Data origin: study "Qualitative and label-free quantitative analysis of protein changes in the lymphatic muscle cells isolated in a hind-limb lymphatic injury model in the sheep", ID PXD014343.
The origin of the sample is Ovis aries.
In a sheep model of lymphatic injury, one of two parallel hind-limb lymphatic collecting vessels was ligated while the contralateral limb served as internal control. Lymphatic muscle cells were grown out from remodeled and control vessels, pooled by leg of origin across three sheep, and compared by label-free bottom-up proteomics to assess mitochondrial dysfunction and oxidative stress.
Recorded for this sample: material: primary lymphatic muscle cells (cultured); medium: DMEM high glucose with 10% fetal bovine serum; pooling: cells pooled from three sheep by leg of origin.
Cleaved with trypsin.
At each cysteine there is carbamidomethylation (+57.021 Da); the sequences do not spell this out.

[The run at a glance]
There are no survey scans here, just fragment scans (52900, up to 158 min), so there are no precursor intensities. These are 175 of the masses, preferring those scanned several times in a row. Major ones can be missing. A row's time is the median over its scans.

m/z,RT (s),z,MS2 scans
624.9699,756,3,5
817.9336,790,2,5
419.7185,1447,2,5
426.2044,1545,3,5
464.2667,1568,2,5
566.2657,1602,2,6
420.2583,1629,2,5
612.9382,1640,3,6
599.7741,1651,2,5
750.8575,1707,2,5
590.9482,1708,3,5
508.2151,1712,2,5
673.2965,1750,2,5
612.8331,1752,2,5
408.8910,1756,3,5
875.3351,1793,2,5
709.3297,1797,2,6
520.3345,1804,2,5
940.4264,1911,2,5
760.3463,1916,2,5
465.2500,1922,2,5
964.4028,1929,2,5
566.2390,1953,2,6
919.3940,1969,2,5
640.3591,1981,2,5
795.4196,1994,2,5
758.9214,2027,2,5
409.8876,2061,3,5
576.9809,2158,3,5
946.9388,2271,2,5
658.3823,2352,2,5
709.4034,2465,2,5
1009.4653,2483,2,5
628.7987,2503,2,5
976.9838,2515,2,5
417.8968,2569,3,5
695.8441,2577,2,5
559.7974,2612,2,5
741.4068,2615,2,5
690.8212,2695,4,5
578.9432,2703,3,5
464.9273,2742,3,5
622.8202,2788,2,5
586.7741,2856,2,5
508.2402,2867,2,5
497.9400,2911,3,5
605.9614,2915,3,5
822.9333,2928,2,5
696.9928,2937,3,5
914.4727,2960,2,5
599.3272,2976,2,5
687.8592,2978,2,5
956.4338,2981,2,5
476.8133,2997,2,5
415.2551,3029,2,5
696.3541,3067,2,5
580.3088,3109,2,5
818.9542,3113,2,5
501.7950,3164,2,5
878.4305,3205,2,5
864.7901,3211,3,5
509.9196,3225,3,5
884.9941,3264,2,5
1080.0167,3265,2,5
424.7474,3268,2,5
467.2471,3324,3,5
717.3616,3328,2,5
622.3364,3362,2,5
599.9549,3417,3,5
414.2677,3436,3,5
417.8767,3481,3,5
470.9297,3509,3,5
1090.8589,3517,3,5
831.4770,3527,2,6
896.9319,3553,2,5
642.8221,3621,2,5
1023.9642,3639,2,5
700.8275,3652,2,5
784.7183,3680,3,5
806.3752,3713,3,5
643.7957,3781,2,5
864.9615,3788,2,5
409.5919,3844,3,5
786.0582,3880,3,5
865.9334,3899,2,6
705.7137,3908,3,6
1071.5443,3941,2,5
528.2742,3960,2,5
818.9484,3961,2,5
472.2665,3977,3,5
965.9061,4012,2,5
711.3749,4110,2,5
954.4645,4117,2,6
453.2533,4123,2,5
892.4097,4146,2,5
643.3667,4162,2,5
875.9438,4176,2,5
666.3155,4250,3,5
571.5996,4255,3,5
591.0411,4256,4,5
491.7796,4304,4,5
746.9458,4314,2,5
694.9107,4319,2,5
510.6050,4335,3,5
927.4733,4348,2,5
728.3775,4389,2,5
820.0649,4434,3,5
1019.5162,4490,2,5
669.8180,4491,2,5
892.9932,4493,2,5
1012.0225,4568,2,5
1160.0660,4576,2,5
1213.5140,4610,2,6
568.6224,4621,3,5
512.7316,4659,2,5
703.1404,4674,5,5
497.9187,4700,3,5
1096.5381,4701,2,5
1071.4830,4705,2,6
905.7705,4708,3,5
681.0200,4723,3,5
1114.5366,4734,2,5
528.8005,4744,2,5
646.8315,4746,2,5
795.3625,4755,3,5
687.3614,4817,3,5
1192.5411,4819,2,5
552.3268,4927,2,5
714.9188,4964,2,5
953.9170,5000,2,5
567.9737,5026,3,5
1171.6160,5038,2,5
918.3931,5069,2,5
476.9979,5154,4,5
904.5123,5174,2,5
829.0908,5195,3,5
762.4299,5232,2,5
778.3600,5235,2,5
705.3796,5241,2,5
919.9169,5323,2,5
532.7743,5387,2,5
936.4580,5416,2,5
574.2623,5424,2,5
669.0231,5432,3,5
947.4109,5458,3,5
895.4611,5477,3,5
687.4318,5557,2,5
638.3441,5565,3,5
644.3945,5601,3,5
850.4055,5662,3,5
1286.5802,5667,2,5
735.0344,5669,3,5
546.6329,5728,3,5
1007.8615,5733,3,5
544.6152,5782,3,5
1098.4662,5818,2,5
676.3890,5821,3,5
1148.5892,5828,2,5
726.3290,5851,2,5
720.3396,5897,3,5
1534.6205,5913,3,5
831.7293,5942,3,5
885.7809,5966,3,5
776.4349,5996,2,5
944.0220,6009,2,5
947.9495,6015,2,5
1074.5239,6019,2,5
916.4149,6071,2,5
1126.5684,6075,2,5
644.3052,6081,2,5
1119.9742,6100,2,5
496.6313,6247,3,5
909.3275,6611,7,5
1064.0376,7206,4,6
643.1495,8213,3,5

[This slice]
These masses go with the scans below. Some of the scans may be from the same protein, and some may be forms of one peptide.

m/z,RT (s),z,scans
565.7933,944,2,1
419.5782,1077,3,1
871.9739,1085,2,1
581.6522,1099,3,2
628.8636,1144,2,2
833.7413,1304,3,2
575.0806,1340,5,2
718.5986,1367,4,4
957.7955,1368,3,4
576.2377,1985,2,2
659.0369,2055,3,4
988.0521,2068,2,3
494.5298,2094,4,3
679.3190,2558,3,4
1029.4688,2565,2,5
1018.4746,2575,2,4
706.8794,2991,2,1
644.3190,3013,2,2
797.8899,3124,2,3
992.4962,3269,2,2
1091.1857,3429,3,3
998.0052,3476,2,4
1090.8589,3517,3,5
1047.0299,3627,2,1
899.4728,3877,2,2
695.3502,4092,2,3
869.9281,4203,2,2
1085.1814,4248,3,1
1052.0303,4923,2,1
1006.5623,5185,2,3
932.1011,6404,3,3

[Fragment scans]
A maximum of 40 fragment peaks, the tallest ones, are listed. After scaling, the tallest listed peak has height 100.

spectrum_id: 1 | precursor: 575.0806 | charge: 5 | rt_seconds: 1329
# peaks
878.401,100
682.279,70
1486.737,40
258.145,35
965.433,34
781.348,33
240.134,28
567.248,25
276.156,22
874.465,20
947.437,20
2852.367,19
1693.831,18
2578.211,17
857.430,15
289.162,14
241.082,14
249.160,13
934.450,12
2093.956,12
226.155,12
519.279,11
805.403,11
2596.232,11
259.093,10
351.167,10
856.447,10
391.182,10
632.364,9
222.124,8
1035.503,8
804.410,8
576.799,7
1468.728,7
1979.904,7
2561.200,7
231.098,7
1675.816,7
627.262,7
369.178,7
Assignments:
ion	m/z
y2	276.156
y3	391.182
y4	519.279
y5	632.364
y7	874.465
y13	1486.737
y15 2+	856.447
b2	258.145
b22	2596.232
y7-NH3	857.430
y13-H2O	1468.728
b2-H2O	240.134
b3-H2O	369.178
b5-H2O	627.262
b17-H2O	1979.904
b18-H2O	2093.956
b22-H2O	2578.211
Suggested sequence: EKEEEEEEKPKPGSIEENQLKDEK (probable, 90%)
Source protein: Caldesmon (JEQ12_015735, A0A836AHX2)

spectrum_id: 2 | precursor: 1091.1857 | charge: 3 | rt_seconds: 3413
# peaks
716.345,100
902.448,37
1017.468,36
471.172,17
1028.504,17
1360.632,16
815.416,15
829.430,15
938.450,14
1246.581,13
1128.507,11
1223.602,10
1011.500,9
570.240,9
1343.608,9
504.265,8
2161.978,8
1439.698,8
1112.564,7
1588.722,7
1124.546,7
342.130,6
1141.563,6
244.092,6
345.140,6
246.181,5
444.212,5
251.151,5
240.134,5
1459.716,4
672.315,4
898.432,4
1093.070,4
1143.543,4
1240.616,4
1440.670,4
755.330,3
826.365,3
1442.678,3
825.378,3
Assignments:
ion	m/z
y2	246.181
y4	504.265
y6	716.345
y7	815.416
y8	902.448
y9	1017.468
y11	1246.581
y12	1360.632
y14	1588.722
b10	1141.563
b11	1240.616
y10-NH3	1128.507
y12-NH3	1343.608
y13-NH3	1442.678
b2-NH3	240.134
b6-NH3	755.330
b7-H2O	825.378
b7-NH3	826.365
b8-H2O	938.450
b11-NH3	1223.602
b16-NH3 2+	898.432
b26-NH3 2+	1440.670
internal DQ	244.092
internal PDE	342.130
internal TDQ	345.140
internal QVTD	444.212
internal PDEE	471.172
internal PDEEV	570.240
Suggested sequence: QKQEEEALGQVTDQVEVNTQN[Deamidated]SVPDEEVK (probable, 90%)
Source protein: Caldesmon (JEQ12_015735, A0A836AHX2)

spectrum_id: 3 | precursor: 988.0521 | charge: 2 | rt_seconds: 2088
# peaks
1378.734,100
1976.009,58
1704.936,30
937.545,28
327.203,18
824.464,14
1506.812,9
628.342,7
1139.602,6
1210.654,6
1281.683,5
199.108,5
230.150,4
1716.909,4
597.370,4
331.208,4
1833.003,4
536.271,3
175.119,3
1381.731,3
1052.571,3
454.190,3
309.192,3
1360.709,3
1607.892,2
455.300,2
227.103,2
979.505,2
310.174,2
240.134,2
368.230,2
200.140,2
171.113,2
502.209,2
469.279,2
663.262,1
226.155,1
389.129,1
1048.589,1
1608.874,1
Assignments:
ion	m/z
y1	175.119
y3	331.208
y6	628.342
y8	824.464
y9	937.545
y10	1052.571
y11	1139.602
y12	1210.654
y13	1281.683
y14	1378.734
y15	1506.812
y16	1607.892
y17	1704.936
y18	1833.003
b4	368.230
b5	469.279
b6	597.370
y14-H2O	1360.709
internal PT-CO	171.113
internal PT	199.108
internal AK	200.140
internal KP	226.155
internal TK	230.150
internal PAA	240.134
internal KPT-H2O	309.192
internal KPT	327.203
internal KPTK	455.300
Suggested sequence: AAKPTKPAASDLPVPAEGVR (confident, 99%)
Source protein: Caldesmon (JEQ12_015735, A0A836AHX2)

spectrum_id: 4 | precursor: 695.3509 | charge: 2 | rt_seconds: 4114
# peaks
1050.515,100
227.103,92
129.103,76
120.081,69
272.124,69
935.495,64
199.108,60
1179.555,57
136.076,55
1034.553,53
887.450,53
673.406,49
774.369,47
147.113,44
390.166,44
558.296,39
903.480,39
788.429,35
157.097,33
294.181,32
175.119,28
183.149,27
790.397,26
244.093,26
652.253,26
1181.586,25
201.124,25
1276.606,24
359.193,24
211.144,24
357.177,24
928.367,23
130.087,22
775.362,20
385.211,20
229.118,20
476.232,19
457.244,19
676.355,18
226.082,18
Assignments:
ion	m/z
y1	147.113
y2	294.181
y3	457.244
y4	558.296
y6	774.369
y7	887.450
y8	1050.515
y9	1179.555
y10	1276.606
b2	211.144
y1-H2O	129.103
y1-NH3	130.087
a2	183.149
internal PEY	390.166
immonium F	120.081
immonium Y	136.076
Suggested sequence: IPEYLTDTYFK (confident, 99%)
Source protein: 60S ribosomal protein L6 (JEQ12_009808, A0A836ADX5)
Likely co-fragmented peptide: GVDLVLNSLAEEK/2 at m/z 693.88, with b2 157.097, b3 272.124, b4 385.211, y4 476.232, y6 676.355, y7 790.397, y8 903.480

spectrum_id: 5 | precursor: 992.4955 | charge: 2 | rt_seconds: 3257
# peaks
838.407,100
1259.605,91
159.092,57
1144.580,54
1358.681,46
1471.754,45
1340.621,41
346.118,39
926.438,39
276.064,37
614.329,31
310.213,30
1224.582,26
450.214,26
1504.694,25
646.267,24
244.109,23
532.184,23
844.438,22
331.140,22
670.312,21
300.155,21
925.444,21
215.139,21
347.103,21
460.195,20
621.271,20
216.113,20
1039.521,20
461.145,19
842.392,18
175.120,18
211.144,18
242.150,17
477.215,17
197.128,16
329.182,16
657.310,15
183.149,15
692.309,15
Assignments: no ion series assigned
Suggested sequence: no confident match

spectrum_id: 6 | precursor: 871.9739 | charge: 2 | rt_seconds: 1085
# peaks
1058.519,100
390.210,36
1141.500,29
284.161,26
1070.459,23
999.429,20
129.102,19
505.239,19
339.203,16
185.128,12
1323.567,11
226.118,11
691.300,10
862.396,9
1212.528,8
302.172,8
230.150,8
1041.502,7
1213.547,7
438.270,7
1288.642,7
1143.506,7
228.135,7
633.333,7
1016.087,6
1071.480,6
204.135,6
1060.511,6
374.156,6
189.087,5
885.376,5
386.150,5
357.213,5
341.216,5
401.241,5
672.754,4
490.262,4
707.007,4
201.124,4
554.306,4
Assignments:
ion	m/z
y4	390.210
y5	505.239
y6	633.333
y9	862.396
y11	1058.519
b2	185.128
b4	357.213
y11-NH3	1041.502
b4-H2O	339.203
b5-H2O	438.270
internal TV	201.124
internal TK	230.150
internal TVT-H2O	284.161
internal TVT	302.172
Suggested sequence: ALATVTKPVGGDKN[Deamidated]GGTR (probable, 90%)
Source protein: 60S ribosomal protein L6 (JEQ12_009808, A0A836ADX5)

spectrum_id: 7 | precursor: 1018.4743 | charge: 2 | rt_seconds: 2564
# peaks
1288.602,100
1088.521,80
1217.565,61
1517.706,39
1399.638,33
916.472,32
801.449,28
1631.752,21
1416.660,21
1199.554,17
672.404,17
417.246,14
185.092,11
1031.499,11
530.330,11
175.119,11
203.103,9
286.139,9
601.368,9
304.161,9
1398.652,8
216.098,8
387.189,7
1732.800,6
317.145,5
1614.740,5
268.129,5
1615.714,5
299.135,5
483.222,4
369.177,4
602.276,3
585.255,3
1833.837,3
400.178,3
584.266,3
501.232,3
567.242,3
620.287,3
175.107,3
Assignments:
ion	m/z
y1	175.119
y2	304.161
y3	417.246
y4	530.330
y5	601.368
y6	672.404
y7	801.449
y8	916.472
y9	1031.499
y10	1088.521
y11	1217.565
y12	1288.602
y13	1416.660
y14	1517.706
y15	1631.752
y17	1833.837
b2	203.103
b6	620.287
b17	1732.800
y11-H2O	1199.554
y13-H2O	1398.652
y13-NH3	1399.638
b2-H2O	185.092
b3-H2O	286.139
b4-H2O	387.189
b5-H2O	501.232
b6-H2O	602.276
a2	175.107
internal TN	216.098
internal TTN-H2O	299.135
internal TTN	317.145
Suggested sequence: TTTTNTQAEGDDEAALLER (confident, 99%)
Source protein: Caldesmon (JEQ12_015735, A0A836AHX2)

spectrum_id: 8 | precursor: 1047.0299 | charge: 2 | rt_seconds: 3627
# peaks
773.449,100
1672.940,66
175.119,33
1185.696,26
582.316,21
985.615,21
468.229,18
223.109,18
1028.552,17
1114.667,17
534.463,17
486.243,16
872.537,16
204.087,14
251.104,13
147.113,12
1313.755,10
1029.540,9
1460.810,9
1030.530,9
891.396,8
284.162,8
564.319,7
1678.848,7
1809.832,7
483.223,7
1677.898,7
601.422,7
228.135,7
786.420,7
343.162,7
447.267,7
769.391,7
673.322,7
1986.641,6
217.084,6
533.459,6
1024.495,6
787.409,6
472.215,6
Assignments:
ion	m/z
y1	175.119
y7	773.449
y8	872.537
y9	985.615
y10	1114.667
y11	1185.696
y12	1313.755
y13	1460.810
y15	1677.898
b5	472.215
Suggested sequence: AQSQGCFQAEIVPVTTTVR via the M+1 peak (confident, 99%)
Source protein: Acetyl-CoA acyltransferase 1 (ACAA1, A0AC11CS73)

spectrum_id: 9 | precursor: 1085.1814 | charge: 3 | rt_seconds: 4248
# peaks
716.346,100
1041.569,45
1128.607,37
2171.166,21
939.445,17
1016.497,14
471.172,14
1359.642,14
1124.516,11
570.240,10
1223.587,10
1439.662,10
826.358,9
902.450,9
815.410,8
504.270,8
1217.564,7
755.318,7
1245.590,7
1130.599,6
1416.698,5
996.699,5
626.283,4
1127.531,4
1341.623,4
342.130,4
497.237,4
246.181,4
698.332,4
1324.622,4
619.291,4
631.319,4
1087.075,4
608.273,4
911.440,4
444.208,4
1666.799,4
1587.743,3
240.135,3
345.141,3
Against scan 2, this peptide measures about 18.01 Da lighter. Recurring here: that scan's y2, y4, y6, y7 and y8.
Assignments:
ion	m/z
y2	246.181
y4	504.270
y5	619.291
y6	716.346
y7	815.410
y8	902.450
y9	1016.497
y11	1245.590
y12	1359.642
y14	1587.743
b2	240.135
b4	497.237
b5	626.283
b6	755.318
b7	826.358
b8	939.445
b10	1124.516
b11	1223.587
b12	1324.622
b13	1439.662
b15	1666.799
y6-H2O	698.332
y10-NH3	1127.531
y12-H2O	1341.623
b5-H2O	608.273
internal PDE	342.130
internal TDQ	345.141
internal QVTD	444.208
internal PDEE	471.172
internal PDEEV	570.240
Suggested sequence: [Gln->pyro-Glu]-QKQEEEALGQVTDQVEVNTQNSVPDEEVK (confident, 99%)
Source protein: Caldesmon (JEQ12_015735, A0A836AHX2)

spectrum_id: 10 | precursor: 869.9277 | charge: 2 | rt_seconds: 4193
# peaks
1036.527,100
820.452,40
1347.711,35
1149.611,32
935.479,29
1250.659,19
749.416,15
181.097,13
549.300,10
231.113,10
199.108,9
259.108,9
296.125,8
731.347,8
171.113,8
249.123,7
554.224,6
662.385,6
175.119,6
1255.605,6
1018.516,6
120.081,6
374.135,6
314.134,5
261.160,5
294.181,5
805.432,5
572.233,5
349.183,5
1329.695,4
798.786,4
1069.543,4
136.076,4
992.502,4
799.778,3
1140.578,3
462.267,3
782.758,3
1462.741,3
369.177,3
Assignments:
ion	m/z
y1	175.119
y3	349.183
y4	462.267
y5	549.300
y6	662.385
y7	749.416
y8	820.452
y9	935.479
y10	1036.527
y11	1149.611
y12	1250.659
y13	1347.711
y14	1462.741
y10-H2O	1018.516
y13-H2O	1329.695
b2-H2O	259.108
b3-H2O	374.135
b5-H2O	572.233
a2	249.123
internal PT-CO	171.113
internal PT-H2O	181.097
internal PT	199.108
internal DPT-H2O	296.125
internal DPT	314.134
immonium F	120.081
Suggested sequence: EFDPTITDASLSLSSR (confident, 99%)
Source protein: Caldesmon (JEQ12_015735, A0A836AHX2)

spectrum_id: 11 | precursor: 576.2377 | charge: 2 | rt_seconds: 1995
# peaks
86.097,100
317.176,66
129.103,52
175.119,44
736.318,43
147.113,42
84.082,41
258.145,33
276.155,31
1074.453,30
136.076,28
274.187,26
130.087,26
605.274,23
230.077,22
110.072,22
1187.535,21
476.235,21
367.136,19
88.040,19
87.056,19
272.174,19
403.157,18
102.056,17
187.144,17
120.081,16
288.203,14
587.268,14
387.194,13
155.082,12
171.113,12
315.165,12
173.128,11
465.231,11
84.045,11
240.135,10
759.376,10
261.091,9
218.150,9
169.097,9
Assignments:
ion	m/z
y1	147.113
y2	276.155
y4	476.235
y5	605.274
y6	736.318
b2	230.077
y1-H2O	129.103
y1-NH3	130.087
y2-H2O	258.145
y5-H2O	587.268
a1	87.056
immonium E-H2O	84.045
immonium K-NH3	84.082
immonium D	88.040
immonium E	102.056
Suggested sequence: NDWMEAEEK (confident, 99%)
Source protein: Caldesmon (JEQ12_015735, A0A836AHX2)

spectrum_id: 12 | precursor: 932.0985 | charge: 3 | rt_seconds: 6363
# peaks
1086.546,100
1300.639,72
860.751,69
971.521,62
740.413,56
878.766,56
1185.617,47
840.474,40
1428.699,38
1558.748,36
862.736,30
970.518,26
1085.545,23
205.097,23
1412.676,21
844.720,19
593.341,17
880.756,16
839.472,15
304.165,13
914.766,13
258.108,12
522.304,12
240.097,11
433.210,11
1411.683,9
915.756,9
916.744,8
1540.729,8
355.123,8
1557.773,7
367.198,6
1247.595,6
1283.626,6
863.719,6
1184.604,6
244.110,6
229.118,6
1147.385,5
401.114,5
Assignments: no ion series assigned
Suggested sequence: not identified

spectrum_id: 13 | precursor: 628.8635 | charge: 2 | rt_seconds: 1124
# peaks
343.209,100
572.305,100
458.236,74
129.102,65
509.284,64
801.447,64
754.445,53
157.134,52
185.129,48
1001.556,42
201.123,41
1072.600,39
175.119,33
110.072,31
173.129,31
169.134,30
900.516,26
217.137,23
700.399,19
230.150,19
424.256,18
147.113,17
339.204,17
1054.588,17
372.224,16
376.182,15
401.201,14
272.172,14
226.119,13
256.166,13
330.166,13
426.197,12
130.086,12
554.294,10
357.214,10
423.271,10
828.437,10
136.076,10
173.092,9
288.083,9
Relative to scan 6, this peptide measures about 486.22 Da lighter. The peaks in common include that scan's b2 and b4. Moved by the same mass: that scan's y6 to 147.113 (y1 here), y9 to 376.182 (y4 here), y11 to 572.305 (y6 here).
Assignments:
ion	m/z
y1	147.113
y4	376.182
y6	572.305
y7	700.399
y8	801.447
y9	900.516
y10	1001.556
y11	1072.600
b2	185.129
b3	256.166
b4	357.214
y1-H2O	129.102
y1-NH3	130.086
y6-H2O	554.294
y11-H2O	1054.588
b4-H2O	339.204
a2	157.134
internal AT	173.092
internal TV-CO	173.129
internal TV	201.123
internal TK	230.150
internal PVGGD	426.197
Suggested sequence: ALATVTKPVGGDK (confident, 99%)
Source protein: 60S ribosomal protein L6 (JEQ12_009808, A0A836ADX5)

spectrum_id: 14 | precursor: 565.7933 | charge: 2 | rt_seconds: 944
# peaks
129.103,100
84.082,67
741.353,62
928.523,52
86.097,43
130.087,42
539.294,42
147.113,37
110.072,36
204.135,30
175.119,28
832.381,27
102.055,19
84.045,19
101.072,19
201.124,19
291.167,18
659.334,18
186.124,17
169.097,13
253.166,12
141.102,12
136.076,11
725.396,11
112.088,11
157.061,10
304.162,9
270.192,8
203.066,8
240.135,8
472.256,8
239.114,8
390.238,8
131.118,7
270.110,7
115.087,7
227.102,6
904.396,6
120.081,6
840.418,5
Assignments:
ion	m/z
y1	147.113
y2	204.135
y3	291.167
y4	390.238
y7	659.334
y9	928.523
b2	203.066
b4	472.256
b7	741.353
b8	840.418
y1-H2O	129.103
y1-NH3	130.087
y2-H2O	186.124
internal PGD	270.110
immonium K-NH3	84.082
immonium L/I	86.097
immonium R-NH3	112.088
Suggested sequence: SDLRPGDVSGK (confident, 99%)
Source protein: Caldesmon (JEQ12_015735, A0A836AHX2)

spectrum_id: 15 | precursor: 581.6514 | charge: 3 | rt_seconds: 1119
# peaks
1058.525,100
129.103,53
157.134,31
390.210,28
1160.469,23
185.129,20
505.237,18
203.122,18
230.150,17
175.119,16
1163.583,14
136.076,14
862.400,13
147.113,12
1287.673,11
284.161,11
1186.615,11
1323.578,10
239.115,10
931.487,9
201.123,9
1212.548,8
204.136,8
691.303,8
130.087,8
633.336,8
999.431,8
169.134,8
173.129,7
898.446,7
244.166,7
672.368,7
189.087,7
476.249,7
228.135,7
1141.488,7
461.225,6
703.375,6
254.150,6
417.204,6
Same neutral mass as scan 6, at another charge. Recurring here: that scan's b2, y4, y5, y6, y9 and y11.
Assignments:
ion	m/z
y1	175.119
y4	390.210
y5	505.237
y6	633.336
y9	862.400
y11	1058.525
y12	1186.615
y13	1287.673
b2	185.129
a2	157.134
internal TV-CO	173.129
internal TV	201.123
internal TK	230.150
internal PVG	254.150
Suggested sequence: ALATVTKPVGGDKN[Deamidated]GGTR (confident, 99%)
Source protein: 60S ribosomal protein L6 (JEQ12_009808, A0A836ADX5)

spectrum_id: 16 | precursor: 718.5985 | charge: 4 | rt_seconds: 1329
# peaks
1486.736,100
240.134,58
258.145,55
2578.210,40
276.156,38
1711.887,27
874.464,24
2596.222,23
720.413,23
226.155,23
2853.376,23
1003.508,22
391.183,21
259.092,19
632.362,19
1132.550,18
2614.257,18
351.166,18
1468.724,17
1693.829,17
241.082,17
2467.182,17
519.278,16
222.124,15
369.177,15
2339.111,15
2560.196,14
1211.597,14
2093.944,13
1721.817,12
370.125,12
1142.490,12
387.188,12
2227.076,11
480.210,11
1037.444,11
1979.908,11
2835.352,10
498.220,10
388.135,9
The same neutral mass as scan 1, in a different charge state and at about the same time. The peaks in common include that scan's b2, b22, y2, y3, y4, y5, y7 and y13.
Assignments:
ion	m/z
y2	276.156
y3	391.183
y4	519.278
y5	632.362
y7	874.464
y8	1003.508
y9	1132.550
y13	1486.736
y15	1711.887
y22	2614.257
b2	258.145
b3	387.188
b22	2596.222
y13-H2O	1468.724
y20-NH3	2339.111
y21-H2O	2467.182
b2-H2O	240.134
b3-H2O	369.177
b4-H2O	498.220
b9-H2O	1142.490
b15-H2O	1721.817
b17-H2O	1979.908
b18-H2O	2093.944
b22-H2O	2578.210
internal KP	226.155
internal EE-H2O	241.082
internal EE	259.092
internal EEE-H2O	370.125
internal EEE	388.135
Suggested sequence: EKEEEEEEKPKPGSIEENQLKDEK (confident, 99%)
Source protein: Caldesmon (JEQ12_015735, A0A836AHX2)

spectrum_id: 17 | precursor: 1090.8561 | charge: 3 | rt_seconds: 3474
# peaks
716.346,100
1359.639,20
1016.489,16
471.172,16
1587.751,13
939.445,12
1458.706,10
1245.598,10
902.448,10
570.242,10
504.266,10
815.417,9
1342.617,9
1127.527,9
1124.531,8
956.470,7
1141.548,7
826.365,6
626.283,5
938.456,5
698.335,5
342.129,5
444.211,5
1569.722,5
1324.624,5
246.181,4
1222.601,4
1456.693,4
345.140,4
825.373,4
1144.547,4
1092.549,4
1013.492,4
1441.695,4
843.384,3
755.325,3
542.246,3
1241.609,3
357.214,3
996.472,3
Against scan 2, the neutral mass is about 0.99 Da lighter. Recurring here: scan 2's b10, y2, y4, y6, y7 and y8. Moved by the same mass: that scan's y9 to 1016.489, y11 to 1245.598, y12 to 1359.639, y14 to 1587.751.
Assignments:
ion	m/z
y2	246.181
y4	504.266
y6	716.346
y7	815.417
y8	902.448
y9	1016.489
y10	1144.547
y11	1245.598
y12	1359.639
y13	1458.706
y14	1587.751
b7	843.384
b8	956.470
b9	1013.492
b10	1141.548
b13	1456.693
y3-H2O	357.214
y6-H2O	698.335
y10-NH3	1127.527
y12-NH3	1342.617
y23-NH3 2+	1241.609
b5-NH3	626.283
b6-NH3	755.325
b7-H2O	825.373
b7-NH3	826.365
b8-H2O	938.456
b8-NH3	939.445
b9-NH3	996.472
b10-NH3	1124.531
b11-H2O	1222.601
internal PDE	342.129
internal TDQ	345.140
internal QVTD	444.211
internal PDEE	471.172
internal PDEEV	570.242
Suggested sequence: QKQEEEALGQVTDQVEVNTQNSVPDEEVK (confident, 99%)
Source protein: Caldesmon (JEQ12_015735, A0A836AHX2)

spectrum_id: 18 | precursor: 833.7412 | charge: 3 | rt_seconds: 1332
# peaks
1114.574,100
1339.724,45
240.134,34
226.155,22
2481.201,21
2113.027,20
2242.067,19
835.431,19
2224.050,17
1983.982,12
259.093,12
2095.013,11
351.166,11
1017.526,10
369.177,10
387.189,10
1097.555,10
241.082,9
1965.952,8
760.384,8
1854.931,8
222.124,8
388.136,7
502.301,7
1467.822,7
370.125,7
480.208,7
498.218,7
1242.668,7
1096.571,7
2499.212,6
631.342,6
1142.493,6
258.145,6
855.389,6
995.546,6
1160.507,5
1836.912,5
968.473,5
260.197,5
Against scan 16, this peptide measures about 372.16 Da lighter. Shared peaks include scan 16's b2 and b3. Shifted by that mass: that scan's y5 to 260.197 (y2 here), y7 to 502.301 (y4 here), y8 to 631.342 (y5 here), y9 to 760.384 (y6 here), y13 to 1114.574 (y10 here).
Assignments:
ion	m/z
y2	260.197
y4	502.301
y5	631.342
y6	760.384
y9	1017.526
y10	1114.574
y11	1242.668
y12	1339.724
y13	1467.822
y16	1854.931
y17	1983.982
y18	2113.027
y19	2242.067
b2	258.145
b3	387.189
b9	1160.507
y10-H2O	1096.571
y10-NH3	1097.555
y16-H2O	1836.912
y18-H2O	2095.013
y19-H2O	2224.050
b2-H2O	240.134
b3-H2O	369.177
b4-H2O	498.218
b9-H2O	1142.493
p	2499.212
internal KP	226.155
internal EE-H2O	241.082
internal EE	259.093
internal EEE-H2O	370.125
internal EEE	388.136
Suggested sequence: EKEEEEEEKPKPGSIEENQLK (confident, 99%)
Source protein: Caldesmon (JEQ12_015735, A0A836AHX2)

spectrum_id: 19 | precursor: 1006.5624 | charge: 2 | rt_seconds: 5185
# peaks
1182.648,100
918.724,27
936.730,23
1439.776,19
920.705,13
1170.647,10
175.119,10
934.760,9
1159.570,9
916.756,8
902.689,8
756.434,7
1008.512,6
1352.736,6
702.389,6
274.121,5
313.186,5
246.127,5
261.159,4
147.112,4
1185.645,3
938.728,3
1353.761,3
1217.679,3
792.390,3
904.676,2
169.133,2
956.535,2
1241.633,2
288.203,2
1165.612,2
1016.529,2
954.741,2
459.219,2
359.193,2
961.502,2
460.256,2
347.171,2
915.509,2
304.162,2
Assignments:
ion	m/z
y1	175.119
y7	756.434
y9	956.535
y11	1182.648
y13	1352.736
y14	1439.776
b3	313.186
b4	460.256
b13	1353.761
y11-NH3	1165.612
internal FL	261.159
internal AQF	347.171
Suggested sequence: IAQFLSGIPETVPLSAVNR (confident, 99%)
Source protein: Acetyl-CoA acyltransferase 1 (ACAA1, A0AC11CS73)

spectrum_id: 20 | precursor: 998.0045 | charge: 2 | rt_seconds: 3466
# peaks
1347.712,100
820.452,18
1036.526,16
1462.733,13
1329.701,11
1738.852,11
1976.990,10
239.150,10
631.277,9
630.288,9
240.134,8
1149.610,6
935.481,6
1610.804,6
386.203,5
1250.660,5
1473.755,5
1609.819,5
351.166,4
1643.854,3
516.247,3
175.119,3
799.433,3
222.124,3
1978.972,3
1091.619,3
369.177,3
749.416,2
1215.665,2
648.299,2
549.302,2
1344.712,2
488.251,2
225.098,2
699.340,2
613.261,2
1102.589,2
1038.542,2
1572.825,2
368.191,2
Compared with scan 10, the neutral mass is about 256.15 Da heavier. Shared peaks include that scan's y7, y8, y9, y10, y11, y12, y13 and y14.
Assignments:
ion	m/z
y1	175.119
y5	549.302
y7	749.416
y8	820.452
y9	935.481
y10	1036.526
y11	1149.610
y12	1250.660
y13	1347.712
y14	1462.733
y15	1609.819
y16	1738.852
b3	386.203
b5	648.299
y13-H2O	1329.701
b2-H2O	239.150
b2-NH3	240.134
b3-H2O	368.191
b3-NH3	369.177
b4-NH3	516.247
b5-H2O	630.288
b5-NH3	631.277
Suggested sequence: QKEFDPTITDASLSLSSR (confident, 99%)
Source protein: Caldesmon (JEQ12_015735, A0A836AHX2)

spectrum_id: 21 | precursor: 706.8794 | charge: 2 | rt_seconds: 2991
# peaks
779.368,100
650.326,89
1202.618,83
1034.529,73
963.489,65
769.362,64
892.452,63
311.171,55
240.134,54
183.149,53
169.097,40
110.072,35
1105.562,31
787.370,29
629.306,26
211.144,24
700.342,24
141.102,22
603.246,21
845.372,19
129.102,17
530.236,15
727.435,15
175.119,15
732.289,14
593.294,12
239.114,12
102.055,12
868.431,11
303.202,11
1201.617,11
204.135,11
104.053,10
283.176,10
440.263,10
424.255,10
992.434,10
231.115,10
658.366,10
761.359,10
Assignments:
ion	m/z
y1	175.119
y6	650.326
y7	779.368
y8	892.452
y9	963.489
y10	1034.529
y11	1105.562
y12	1202.618
b2	211.144
y7-H2O	761.359
a2	183.149
internal PA-CO	141.102
internal PA	169.097
internal PAA	240.134
internal PAAA	311.171
internal PAAAI	424.255
immonium E	102.055
Suggested sequence: PLPAAAIEGPAYSR (confident, 99%)
Source protein: Heat shock protein beta-1 (JEQ12_012626, A0A6P7DEW2)

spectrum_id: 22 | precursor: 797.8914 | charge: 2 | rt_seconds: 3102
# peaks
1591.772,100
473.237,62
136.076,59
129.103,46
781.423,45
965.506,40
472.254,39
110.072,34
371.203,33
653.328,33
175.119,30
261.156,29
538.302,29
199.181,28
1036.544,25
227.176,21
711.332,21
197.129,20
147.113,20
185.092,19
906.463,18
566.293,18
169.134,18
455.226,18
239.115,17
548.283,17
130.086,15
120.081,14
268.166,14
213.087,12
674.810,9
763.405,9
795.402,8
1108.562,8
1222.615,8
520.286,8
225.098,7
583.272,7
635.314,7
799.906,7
Assignments:
ion	m/z
y1	147.113
y6	795.402
y8	965.506
y9	1036.544
y11	1222.615
b2	185.092
y1-H2O	129.103
y1-NH3	130.086
y4-NH3	520.286
y12-H2O 2+	653.328
immonium F	120.081
Suggested sequence: [Acetyl]-AASTDAAGLEESFRK (probable, 90%)
Source protein: Tubulin polymerization promoting protein family member 3 (TPPP3, A0AC11CTV9)

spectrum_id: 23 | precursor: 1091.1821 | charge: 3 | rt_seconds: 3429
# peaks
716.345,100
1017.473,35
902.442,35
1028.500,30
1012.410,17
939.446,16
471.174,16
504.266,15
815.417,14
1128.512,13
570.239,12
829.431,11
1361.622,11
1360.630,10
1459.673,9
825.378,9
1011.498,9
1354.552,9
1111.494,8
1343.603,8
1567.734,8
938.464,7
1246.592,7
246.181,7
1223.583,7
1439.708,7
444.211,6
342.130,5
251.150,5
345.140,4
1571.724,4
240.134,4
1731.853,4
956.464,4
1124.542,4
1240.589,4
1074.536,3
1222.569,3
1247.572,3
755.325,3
The same precursor as scan 2 and at about the same time. Recurring here: that scan's y2, y4, y6, y7, y8, y9, y11 and y12.
Assignments:
ion	m/z
y2	246.181
y4	504.266
y6	716.345
y7	815.417
y8	902.442
y9	1017.473
y11	1246.592
y12	1360.630
y13	1459.673
b8	956.464
y10-NH3	1128.512
y12-NH3	1343.603
y14-NH3	1571.724
b2-NH3	240.134
b6-NH3	755.325
b7-H2O	825.378
b8-H2O	938.464
b8-NH3	939.446
b10-NH3	1124.542
b11-NH3	1223.583
b14-NH3	1567.734
internal PDE	342.130
internal TDQ	345.140
internal QVTD	444.211
internal PDEE	471.174
internal PDEEV	570.239
y12 iso1	1361.622
Suggested sequence: QKQEEEALGQVTDQVEVNTQN[Deamidated]SVPDEEVK (probable, 90%)
Source protein: Caldesmon (JEQ12_015735, A0A836AHX2)

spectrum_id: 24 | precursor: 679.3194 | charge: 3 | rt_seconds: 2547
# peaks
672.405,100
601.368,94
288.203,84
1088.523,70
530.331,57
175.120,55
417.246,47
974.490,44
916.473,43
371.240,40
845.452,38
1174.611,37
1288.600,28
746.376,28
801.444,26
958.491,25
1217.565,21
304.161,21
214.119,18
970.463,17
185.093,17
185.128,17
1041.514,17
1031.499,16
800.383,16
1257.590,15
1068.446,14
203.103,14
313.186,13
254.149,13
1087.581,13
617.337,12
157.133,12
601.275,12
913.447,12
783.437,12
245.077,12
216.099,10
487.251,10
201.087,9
Same neutral mass as scan 7, in a different charge state and at about the same time. Recurring here: scan 7's y5, y6, y7, y8, y9, y10, y11 and y12.
Assignments:
ion	m/z
y1	175.120
y2	304.161
y3	417.246
y4	530.331
y5	601.368
y6	672.405
y7	801.444
y8	916.473
y9	1031.499
y10	1088.523
y11	1217.565
y12	1288.600
b2	203.103
y7-H2O	783.437
b2-H2O	185.093
internal AL-CO	157.133
internal AL	185.128
internal AE	201.087
internal TN	216.099
internal DE	245.077
Suggested sequence: TTTTNTQAEGDDEAALLER (confident, 99%)
Source protein: Caldesmon (JEQ12_015735, A0A836AHX2)

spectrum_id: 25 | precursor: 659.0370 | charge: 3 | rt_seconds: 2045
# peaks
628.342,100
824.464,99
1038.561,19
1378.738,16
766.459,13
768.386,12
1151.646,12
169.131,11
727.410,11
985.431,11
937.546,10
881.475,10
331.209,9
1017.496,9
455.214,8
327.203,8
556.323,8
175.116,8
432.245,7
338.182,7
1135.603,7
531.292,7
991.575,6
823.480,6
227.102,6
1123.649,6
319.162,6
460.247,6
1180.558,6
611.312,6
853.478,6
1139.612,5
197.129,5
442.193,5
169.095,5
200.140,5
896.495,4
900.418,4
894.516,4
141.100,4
Same neutral mass as scan 3, in a different charge state. Shared peaks include that scan's y1, y3, y6, y8, y9, y11 and y14.
Assignments:
ion	m/z
y1	175.116
y3	331.209
y4	460.247
y5	531.292
y6	628.342
y7	727.410
y8	824.464
y9	937.546
y11	1139.612
y14	1378.738
b11	1038.561
b12	1151.646
y6-NH3	611.312
a12	1123.649
internal PV	197.129
internal AK	200.140
internal KPT	327.203
internal PAASD	442.193
Suggested sequence: AAKPTKPAASDLPVPAEGVR (confident, 99%)
Source protein: Caldesmon (JEQ12_015735, A0A836AHX2)

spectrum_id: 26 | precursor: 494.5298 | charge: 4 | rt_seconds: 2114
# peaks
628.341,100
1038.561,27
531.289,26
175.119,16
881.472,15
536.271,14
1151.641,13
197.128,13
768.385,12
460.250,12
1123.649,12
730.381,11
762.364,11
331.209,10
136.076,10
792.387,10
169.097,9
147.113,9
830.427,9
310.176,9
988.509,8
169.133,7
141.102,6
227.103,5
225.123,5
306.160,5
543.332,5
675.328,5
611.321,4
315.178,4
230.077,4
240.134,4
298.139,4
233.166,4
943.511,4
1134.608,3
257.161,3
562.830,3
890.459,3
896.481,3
Same neutral mass as scan 3, at another charge and at about the same time. Shared peaks include scan 3's y1, y3 and y6.
Assignments:
ion	m/z
y1	175.119
y3	331.209
y4	460.250
y5	531.289
y6	628.341
b11	1038.561
b12	1151.641
y2-NH3	257.161
y6-NH3	611.321
y6-NH3 2+	306.160
b12-NH3	1134.608
a12	1123.649
internal PA-CO	141.102
internal PA	169.097
internal PV-CO	169.133
internal PV	197.128
internal PAA	240.134
internal PAE	298.139
Suggested sequence: AAKPTKPAASDLPVPAEGVR (probable, 90%)
Source protein: Caldesmon (JEQ12_015735, A0A836AHX2)

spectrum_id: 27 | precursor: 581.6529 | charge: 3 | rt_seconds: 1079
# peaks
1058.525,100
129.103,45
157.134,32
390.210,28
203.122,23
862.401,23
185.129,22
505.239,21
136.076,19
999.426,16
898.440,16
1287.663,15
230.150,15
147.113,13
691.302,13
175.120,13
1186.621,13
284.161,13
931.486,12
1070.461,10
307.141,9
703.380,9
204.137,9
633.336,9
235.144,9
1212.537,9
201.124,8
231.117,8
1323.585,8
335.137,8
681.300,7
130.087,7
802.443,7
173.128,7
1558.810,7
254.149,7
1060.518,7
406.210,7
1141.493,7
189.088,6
The same neutral mass as scan 6, at another charge and at about the same time. Recurring here: scan 6's b2, y4, y5, y6, y9 and y11.
Assignments:
ion	m/z
y1	175.120
y4	390.210
y5	505.239
y6	633.336
y9	862.401
y11	1058.525
y12	1186.621
y13	1287.663
y16	1558.810
b2	185.129
a2	157.134
internal TV-CO	173.128
internal TV	201.124
internal TK	230.150
internal PVG	254.149
Suggested sequence: ALATVTKPVGGDKN[Deamidated]GGTR (confident, 99%)
Source protein: 60S ribosomal protein L6 (JEQ12_009808, A0A836ADX5)

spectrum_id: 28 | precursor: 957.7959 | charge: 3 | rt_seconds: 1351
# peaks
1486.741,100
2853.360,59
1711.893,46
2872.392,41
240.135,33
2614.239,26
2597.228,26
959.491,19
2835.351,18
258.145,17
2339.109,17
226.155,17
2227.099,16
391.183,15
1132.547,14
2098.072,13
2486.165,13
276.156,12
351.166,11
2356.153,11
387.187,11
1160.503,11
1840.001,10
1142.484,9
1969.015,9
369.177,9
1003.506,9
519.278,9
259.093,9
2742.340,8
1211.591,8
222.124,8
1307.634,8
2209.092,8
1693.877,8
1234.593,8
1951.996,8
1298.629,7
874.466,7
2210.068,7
The same neutral mass as scan 1, in a different charge state and at about the same time. The peaks in common include that scan's b2, y2, y3, y4, y7 and y13.
Assignments:
ion	m/z
y2	276.156
y3	391.183
y4	519.278
y7	874.466
y8	1003.506
y9	1132.547
y13	1486.741
y15	1711.893
y16	1840.001
y17	1969.015
y18	2098.072
y19	2227.099
y20	2356.153
y22	2614.239
y22 2+	1307.634
y23	2742.340
b2	258.145
b3	387.187
b9	1160.503
b22 2+	1298.629
y15-H2O	1693.877
y17-NH3	1951.996
y19-H2O	2209.092
y19-NH3	2210.068
y20-NH3	2339.109
y21-NH3 2+	1234.593
y22-NH3	2597.228
b2-H2O	240.135
b3-H2O	369.177
b9-H2O	1142.484
internal KP	226.155
internal EE	259.093
Suggested sequence: EKEEEEEEKPKPGSIEENQLKDEK (confident, 99%)
Source protein: Caldesmon (JEQ12_015735, A0A836AHX2)

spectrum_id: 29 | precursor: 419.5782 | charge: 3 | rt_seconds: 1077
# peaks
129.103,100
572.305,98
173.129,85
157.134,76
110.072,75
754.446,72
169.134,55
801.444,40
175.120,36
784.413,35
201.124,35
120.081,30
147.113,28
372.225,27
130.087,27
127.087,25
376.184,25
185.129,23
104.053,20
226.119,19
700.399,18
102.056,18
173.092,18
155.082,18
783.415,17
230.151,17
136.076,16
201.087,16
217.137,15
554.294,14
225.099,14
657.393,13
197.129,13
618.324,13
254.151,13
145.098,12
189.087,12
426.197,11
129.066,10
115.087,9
The same neutral mass as scan 13, in a different charge state. The peaks in common include scan 13's b2, y1, y4, y6, y7 and y8.
Assignments:
ion	m/z
y1	147.113
y4	376.184
y6	572.305
y7	700.399
y8	801.444
b2	185.129
y1-H2O	129.103
y1-NH3	130.087
y6-H2O	554.294
a2	157.134
internal PVG	254.151
internal PVGGD	426.197
Suggested sequence: ALATVTKPVGGDK (confident, 99%)
Source protein: 60S ribosomal protein L6 (JEQ12_009808, A0A836ADX5)

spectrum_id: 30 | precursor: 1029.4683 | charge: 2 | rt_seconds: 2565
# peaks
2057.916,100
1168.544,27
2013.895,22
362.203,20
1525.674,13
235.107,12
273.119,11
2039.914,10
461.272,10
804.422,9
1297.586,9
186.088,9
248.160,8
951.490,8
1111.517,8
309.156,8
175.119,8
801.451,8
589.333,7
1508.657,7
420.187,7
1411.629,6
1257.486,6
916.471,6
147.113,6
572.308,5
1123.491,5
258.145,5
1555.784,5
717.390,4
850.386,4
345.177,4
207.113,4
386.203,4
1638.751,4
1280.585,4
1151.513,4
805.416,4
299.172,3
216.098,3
Assignments:
ion	m/z
y1	175.119
y7	801.451
y8	916.471
b12	1257.486
p	2057.916
Suggested sequence: TTTTNTQAEGDDEAALLER with a sodium ion in place of a proton (+21.982 Da); the site is not settled (possible, 40%)
Source protein: Caldesmon (JEQ12_015735, A0A836AHX2), if the peptide is right

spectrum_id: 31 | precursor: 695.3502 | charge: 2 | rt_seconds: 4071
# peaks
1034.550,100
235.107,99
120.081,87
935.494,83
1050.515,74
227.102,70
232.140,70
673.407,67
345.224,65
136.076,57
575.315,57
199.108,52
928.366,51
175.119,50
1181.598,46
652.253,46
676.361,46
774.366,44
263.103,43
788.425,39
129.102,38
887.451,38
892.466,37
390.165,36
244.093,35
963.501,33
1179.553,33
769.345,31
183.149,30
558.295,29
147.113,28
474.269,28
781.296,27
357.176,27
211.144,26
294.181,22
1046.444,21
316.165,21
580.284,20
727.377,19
The same precursor as scan 4. The peaks in common include that scan's b2, y1, y2, y4, y6, y7, y8 and y9.
Assignments:
ion	m/z
y1	147.113
y2	294.181
y4	558.295
y6	774.366
y7	887.451
y8	1050.515
y9	1179.553
b2	211.144
y1-H2O	129.102
a2	183.149
internal PEY	390.165
immonium F	120.081
immonium Y	136.076
Suggested sequence: IPEYLTDTYFK (confident, 99%)
Source protein: 60S ribosomal protein L6 (JEQ12_009808, A0A836ADX5)

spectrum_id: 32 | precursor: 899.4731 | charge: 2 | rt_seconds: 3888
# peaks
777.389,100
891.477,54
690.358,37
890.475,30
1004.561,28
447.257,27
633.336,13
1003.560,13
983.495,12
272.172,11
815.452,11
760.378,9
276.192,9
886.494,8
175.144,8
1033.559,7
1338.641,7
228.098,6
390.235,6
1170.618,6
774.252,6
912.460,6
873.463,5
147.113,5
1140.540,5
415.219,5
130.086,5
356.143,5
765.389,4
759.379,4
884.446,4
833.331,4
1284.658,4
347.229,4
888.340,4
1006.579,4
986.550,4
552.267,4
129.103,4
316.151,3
Assignments:
ion	m/z
y1	147.113
y3	347.229
y7	815.452
y8	886.494
y9	1033.559
y10	1170.618
y11	1284.658
b4	415.219
b7	765.389
b8	912.460
b9	983.495
b12	1338.641
y1-H2O	129.103
y1-NH3	130.086
p-H2O 2+	890.475
internal SLD	316.151
internal PEE	356.143
Suggested sequence: VSLDVNHFAPEELTVK (confident, 99%)
Source protein: Heat shock protein beta-1 (JEQ12_012626, A0A6P7DEW2)

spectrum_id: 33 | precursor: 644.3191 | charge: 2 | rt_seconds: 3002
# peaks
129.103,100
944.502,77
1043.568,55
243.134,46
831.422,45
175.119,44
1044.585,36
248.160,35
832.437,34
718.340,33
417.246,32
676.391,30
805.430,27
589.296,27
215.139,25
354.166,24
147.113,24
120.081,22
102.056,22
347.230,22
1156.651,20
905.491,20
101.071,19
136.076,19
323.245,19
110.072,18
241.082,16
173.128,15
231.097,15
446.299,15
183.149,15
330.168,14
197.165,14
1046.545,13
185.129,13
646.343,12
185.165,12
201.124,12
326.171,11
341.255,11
Assignments:
ion	m/z
y1	147.113
y2	248.160
y3	347.230
y4	446.299
y6	676.391
y7	805.430
b2	241.082
b3	354.166
y1-H2O	129.103
a3	326.171
immonium Q	101.071
immonium E	102.056
Suggested sequence: [Gln->pyro-Glu]-QELEETEVVTK (confident, 99%)
Source protein: Caldesmon (JEQ12_015735, A0A836AHX2)
Likely co-fragmented peptide: KLVIIEGDLER/2 at m/z 642.88, with y1 175.119, b3 341.255, y3 417.246, y5 589.296, y6 718.340, y7 831.422, y8 944.502, y9 1043.568, y10 1156.651

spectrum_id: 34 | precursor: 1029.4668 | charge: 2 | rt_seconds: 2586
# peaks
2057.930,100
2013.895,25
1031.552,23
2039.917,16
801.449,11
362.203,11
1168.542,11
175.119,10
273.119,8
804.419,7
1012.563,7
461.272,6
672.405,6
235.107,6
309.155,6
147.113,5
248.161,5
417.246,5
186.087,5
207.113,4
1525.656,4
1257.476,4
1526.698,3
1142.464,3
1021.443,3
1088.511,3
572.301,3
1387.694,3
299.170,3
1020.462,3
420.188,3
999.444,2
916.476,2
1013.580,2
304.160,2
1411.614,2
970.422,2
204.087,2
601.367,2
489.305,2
Assignments:
ion	m/z
y1	175.119
y2	304.160
y3	417.246
y5	601.367
y6	672.405
y7	801.449
y8	916.476
y10	1088.511
b9	970.422
b11	1142.464
b12	1257.476
p-H2O 2+	1020.462
p	2057.930
Suggested sequence: TTTTNTQAEGDDEAALLER, carrying a sodium ion in place of a proton (+21.982 Da) at an undetermined site (possible, 40%)
Source protein: Caldesmon (JEQ12_015735, A0A836AHX2), if the peptide is right

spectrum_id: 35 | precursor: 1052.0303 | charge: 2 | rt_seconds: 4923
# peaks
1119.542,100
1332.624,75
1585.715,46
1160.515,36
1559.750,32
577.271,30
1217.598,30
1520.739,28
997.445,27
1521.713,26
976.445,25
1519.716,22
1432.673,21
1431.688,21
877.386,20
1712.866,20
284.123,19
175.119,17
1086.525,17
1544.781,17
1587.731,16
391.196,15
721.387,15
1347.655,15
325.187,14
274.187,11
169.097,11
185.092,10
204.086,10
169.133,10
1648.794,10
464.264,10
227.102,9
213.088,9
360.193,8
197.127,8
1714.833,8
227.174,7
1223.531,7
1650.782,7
Assignments:
ion	m/z
y1	175.119
y4	577.271
y7	877.386
y8	976.445
y10	1217.598
y11	1332.624
y12	1431.688
y13	1544.781
y15	1712.866
b3	391.196
internal DPA	284.123
Suggested sequence: FKDPALVDQLVNADSEWR (confident, 99%)
Source protein: Serine--tRNA ligase, cytoplasmic (JEQ12_000630, A0A836ALT0)

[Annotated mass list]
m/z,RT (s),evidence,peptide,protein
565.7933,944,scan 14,SDLRPGDVSGK,Caldesmon (A0A836AHX2)
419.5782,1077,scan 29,ALATVTKPVGGDK,60S ribosomal protein L6 (A0A836ADX5)
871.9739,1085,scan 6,ALATVTKPVGGDKN[Deamidated]GGTR,60S ribosomal protein L6 (A0A836ADX5)
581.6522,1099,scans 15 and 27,ALATVTKPVGGDKN[Deamidated]GGTR,60S ribosomal protein L6 (A0A836ADX5)
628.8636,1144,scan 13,ALATVTKPVGGDK,60S ribosomal protein L6 (A0A836ADX5)
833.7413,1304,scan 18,EKEEEEEEKPKPGSIEENQLK,Caldesmon (A0A836AHX2)
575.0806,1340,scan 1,EKEEEEEEKPKPGSIEENQLKDEK,Caldesmon (A0A836AHX2)
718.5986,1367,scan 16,EKEEEEEEKPKPGSIEENQLKDEK,Caldesmon (A0A836AHX2)
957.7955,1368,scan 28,EKEEEEEEKPKPGSIEENQLKDEK,Caldesmon (A0A836AHX2)
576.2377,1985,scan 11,NDWMEAEEK,Caldesmon (A0A836AHX2)
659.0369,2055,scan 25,AAKPTKPAASDLPVPAEGVR,Caldesmon (A0A836AHX2)
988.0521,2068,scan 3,AAKPTKPAASDLPVPAEGVR,Caldesmon (A0A836AHX2)
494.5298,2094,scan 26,AAKPTKPAASDLPVPAEGVR,Caldesmon (A0A836AHX2)
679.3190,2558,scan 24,TTTTNTQAEGDDEAALLER,Caldesmon (A0A836AHX2)
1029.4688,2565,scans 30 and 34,"TTTTNTQAEGDDEAALLER and a sodium ion in place of a proton (+21.982 Da), position not fixed by the fragments (only a guess)","Caldesmon (A0A836AHX2), if the peptide is right"
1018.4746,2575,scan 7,TTTTNTQAEGDDEAALLER,Caldesmon (A0A836AHX2)
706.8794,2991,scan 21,PLPAAAIEGPAYSR,Heat shock protein beta-1 (A0A6P7DEW2)
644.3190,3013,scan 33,[Gln->pyro-Glu]-QELEETEVVTK,Caldesmon (A0A836AHX2)
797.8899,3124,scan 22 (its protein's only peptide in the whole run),[Acetyl]-AASTDAAGLEESFRK,TPPP3 (rests on one peptide)
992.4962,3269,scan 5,unlabelled,-
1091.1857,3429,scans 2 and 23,QKQEEEALGQVTDQVEVNTQN[Deamidated]SVPDEEVK,Caldesmon (A0A836AHX2)
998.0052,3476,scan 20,QKEFDPTITDASLSLSSR,Caldesmon (A0A836AHX2)
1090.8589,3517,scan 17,QKQEEEALGQVTDQVEVNTQNSVPDEEVK,Caldesmon (A0A836AHX2)
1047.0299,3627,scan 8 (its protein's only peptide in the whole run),AQSQGCFQAEIVPVTTTVR via the M+1 peak,ACAA1 (rests on one peptide)
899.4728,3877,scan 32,VSLDVNHFAPEELTVK,Heat shock protein beta-1 (A0A6P7DEW2)
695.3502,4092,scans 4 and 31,IPEYLTDTYFK,60S ribosomal protein L6 (A0A836ADX5)
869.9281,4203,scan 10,EFDPTITDASLSLSSR,Caldesmon (A0A836AHX2)
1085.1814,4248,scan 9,[Gln->pyro-Glu]-QKQEEEALGQVTDQVEVNTQNSVPDEEVK,Caldesmon (A0A836AHX2)
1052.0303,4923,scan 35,FKDPALVDQLVNADSEWR,"Serine--tRNA ligase, cytoplasmic (A0A836ALT0)"
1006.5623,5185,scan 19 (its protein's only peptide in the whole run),IAQFLSGIPETVPLSAVNR,ACAA1 (rests on one peptide)
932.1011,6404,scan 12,unlabelled,-

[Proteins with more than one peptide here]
- Scans 1, 2, 3, 7, 9, 10, 11, 14, 16, 17, 18, 20, 23, 24, 25, 26, 28 and 33: 10 peptides of Caldesmon (JEQ12_015735, A0A836AHX2). These scans cover residues 52-99, 118-135, 160-170, 175-183, 189-212, 433-452 and 507-517 of its 535 residues. Scans 30 and 34 may belong here too.
- Scans 4, 6, 13, 15, 27, 29 and 31: 3 peptides of 60S ribosomal protein L6 (JEQ12_009808, A0A836ADX5). These scans cover residues 182-199 and 302-312 of its 382 residues.
- Scans 8 and 19: 2 peptides of Acetyl-CoA acyltransferase 1 (ACAA1, A0AC11CS73). These scans cover residues 103-121 and 213-231 of its 424 residues.
- Scans 21 and 32: 2 peptides of Heat shock protein beta-1 (JEQ12_012626, A0A6P7DEW2). These scans cover residues 58-71 and 93-108 of its 201 residues.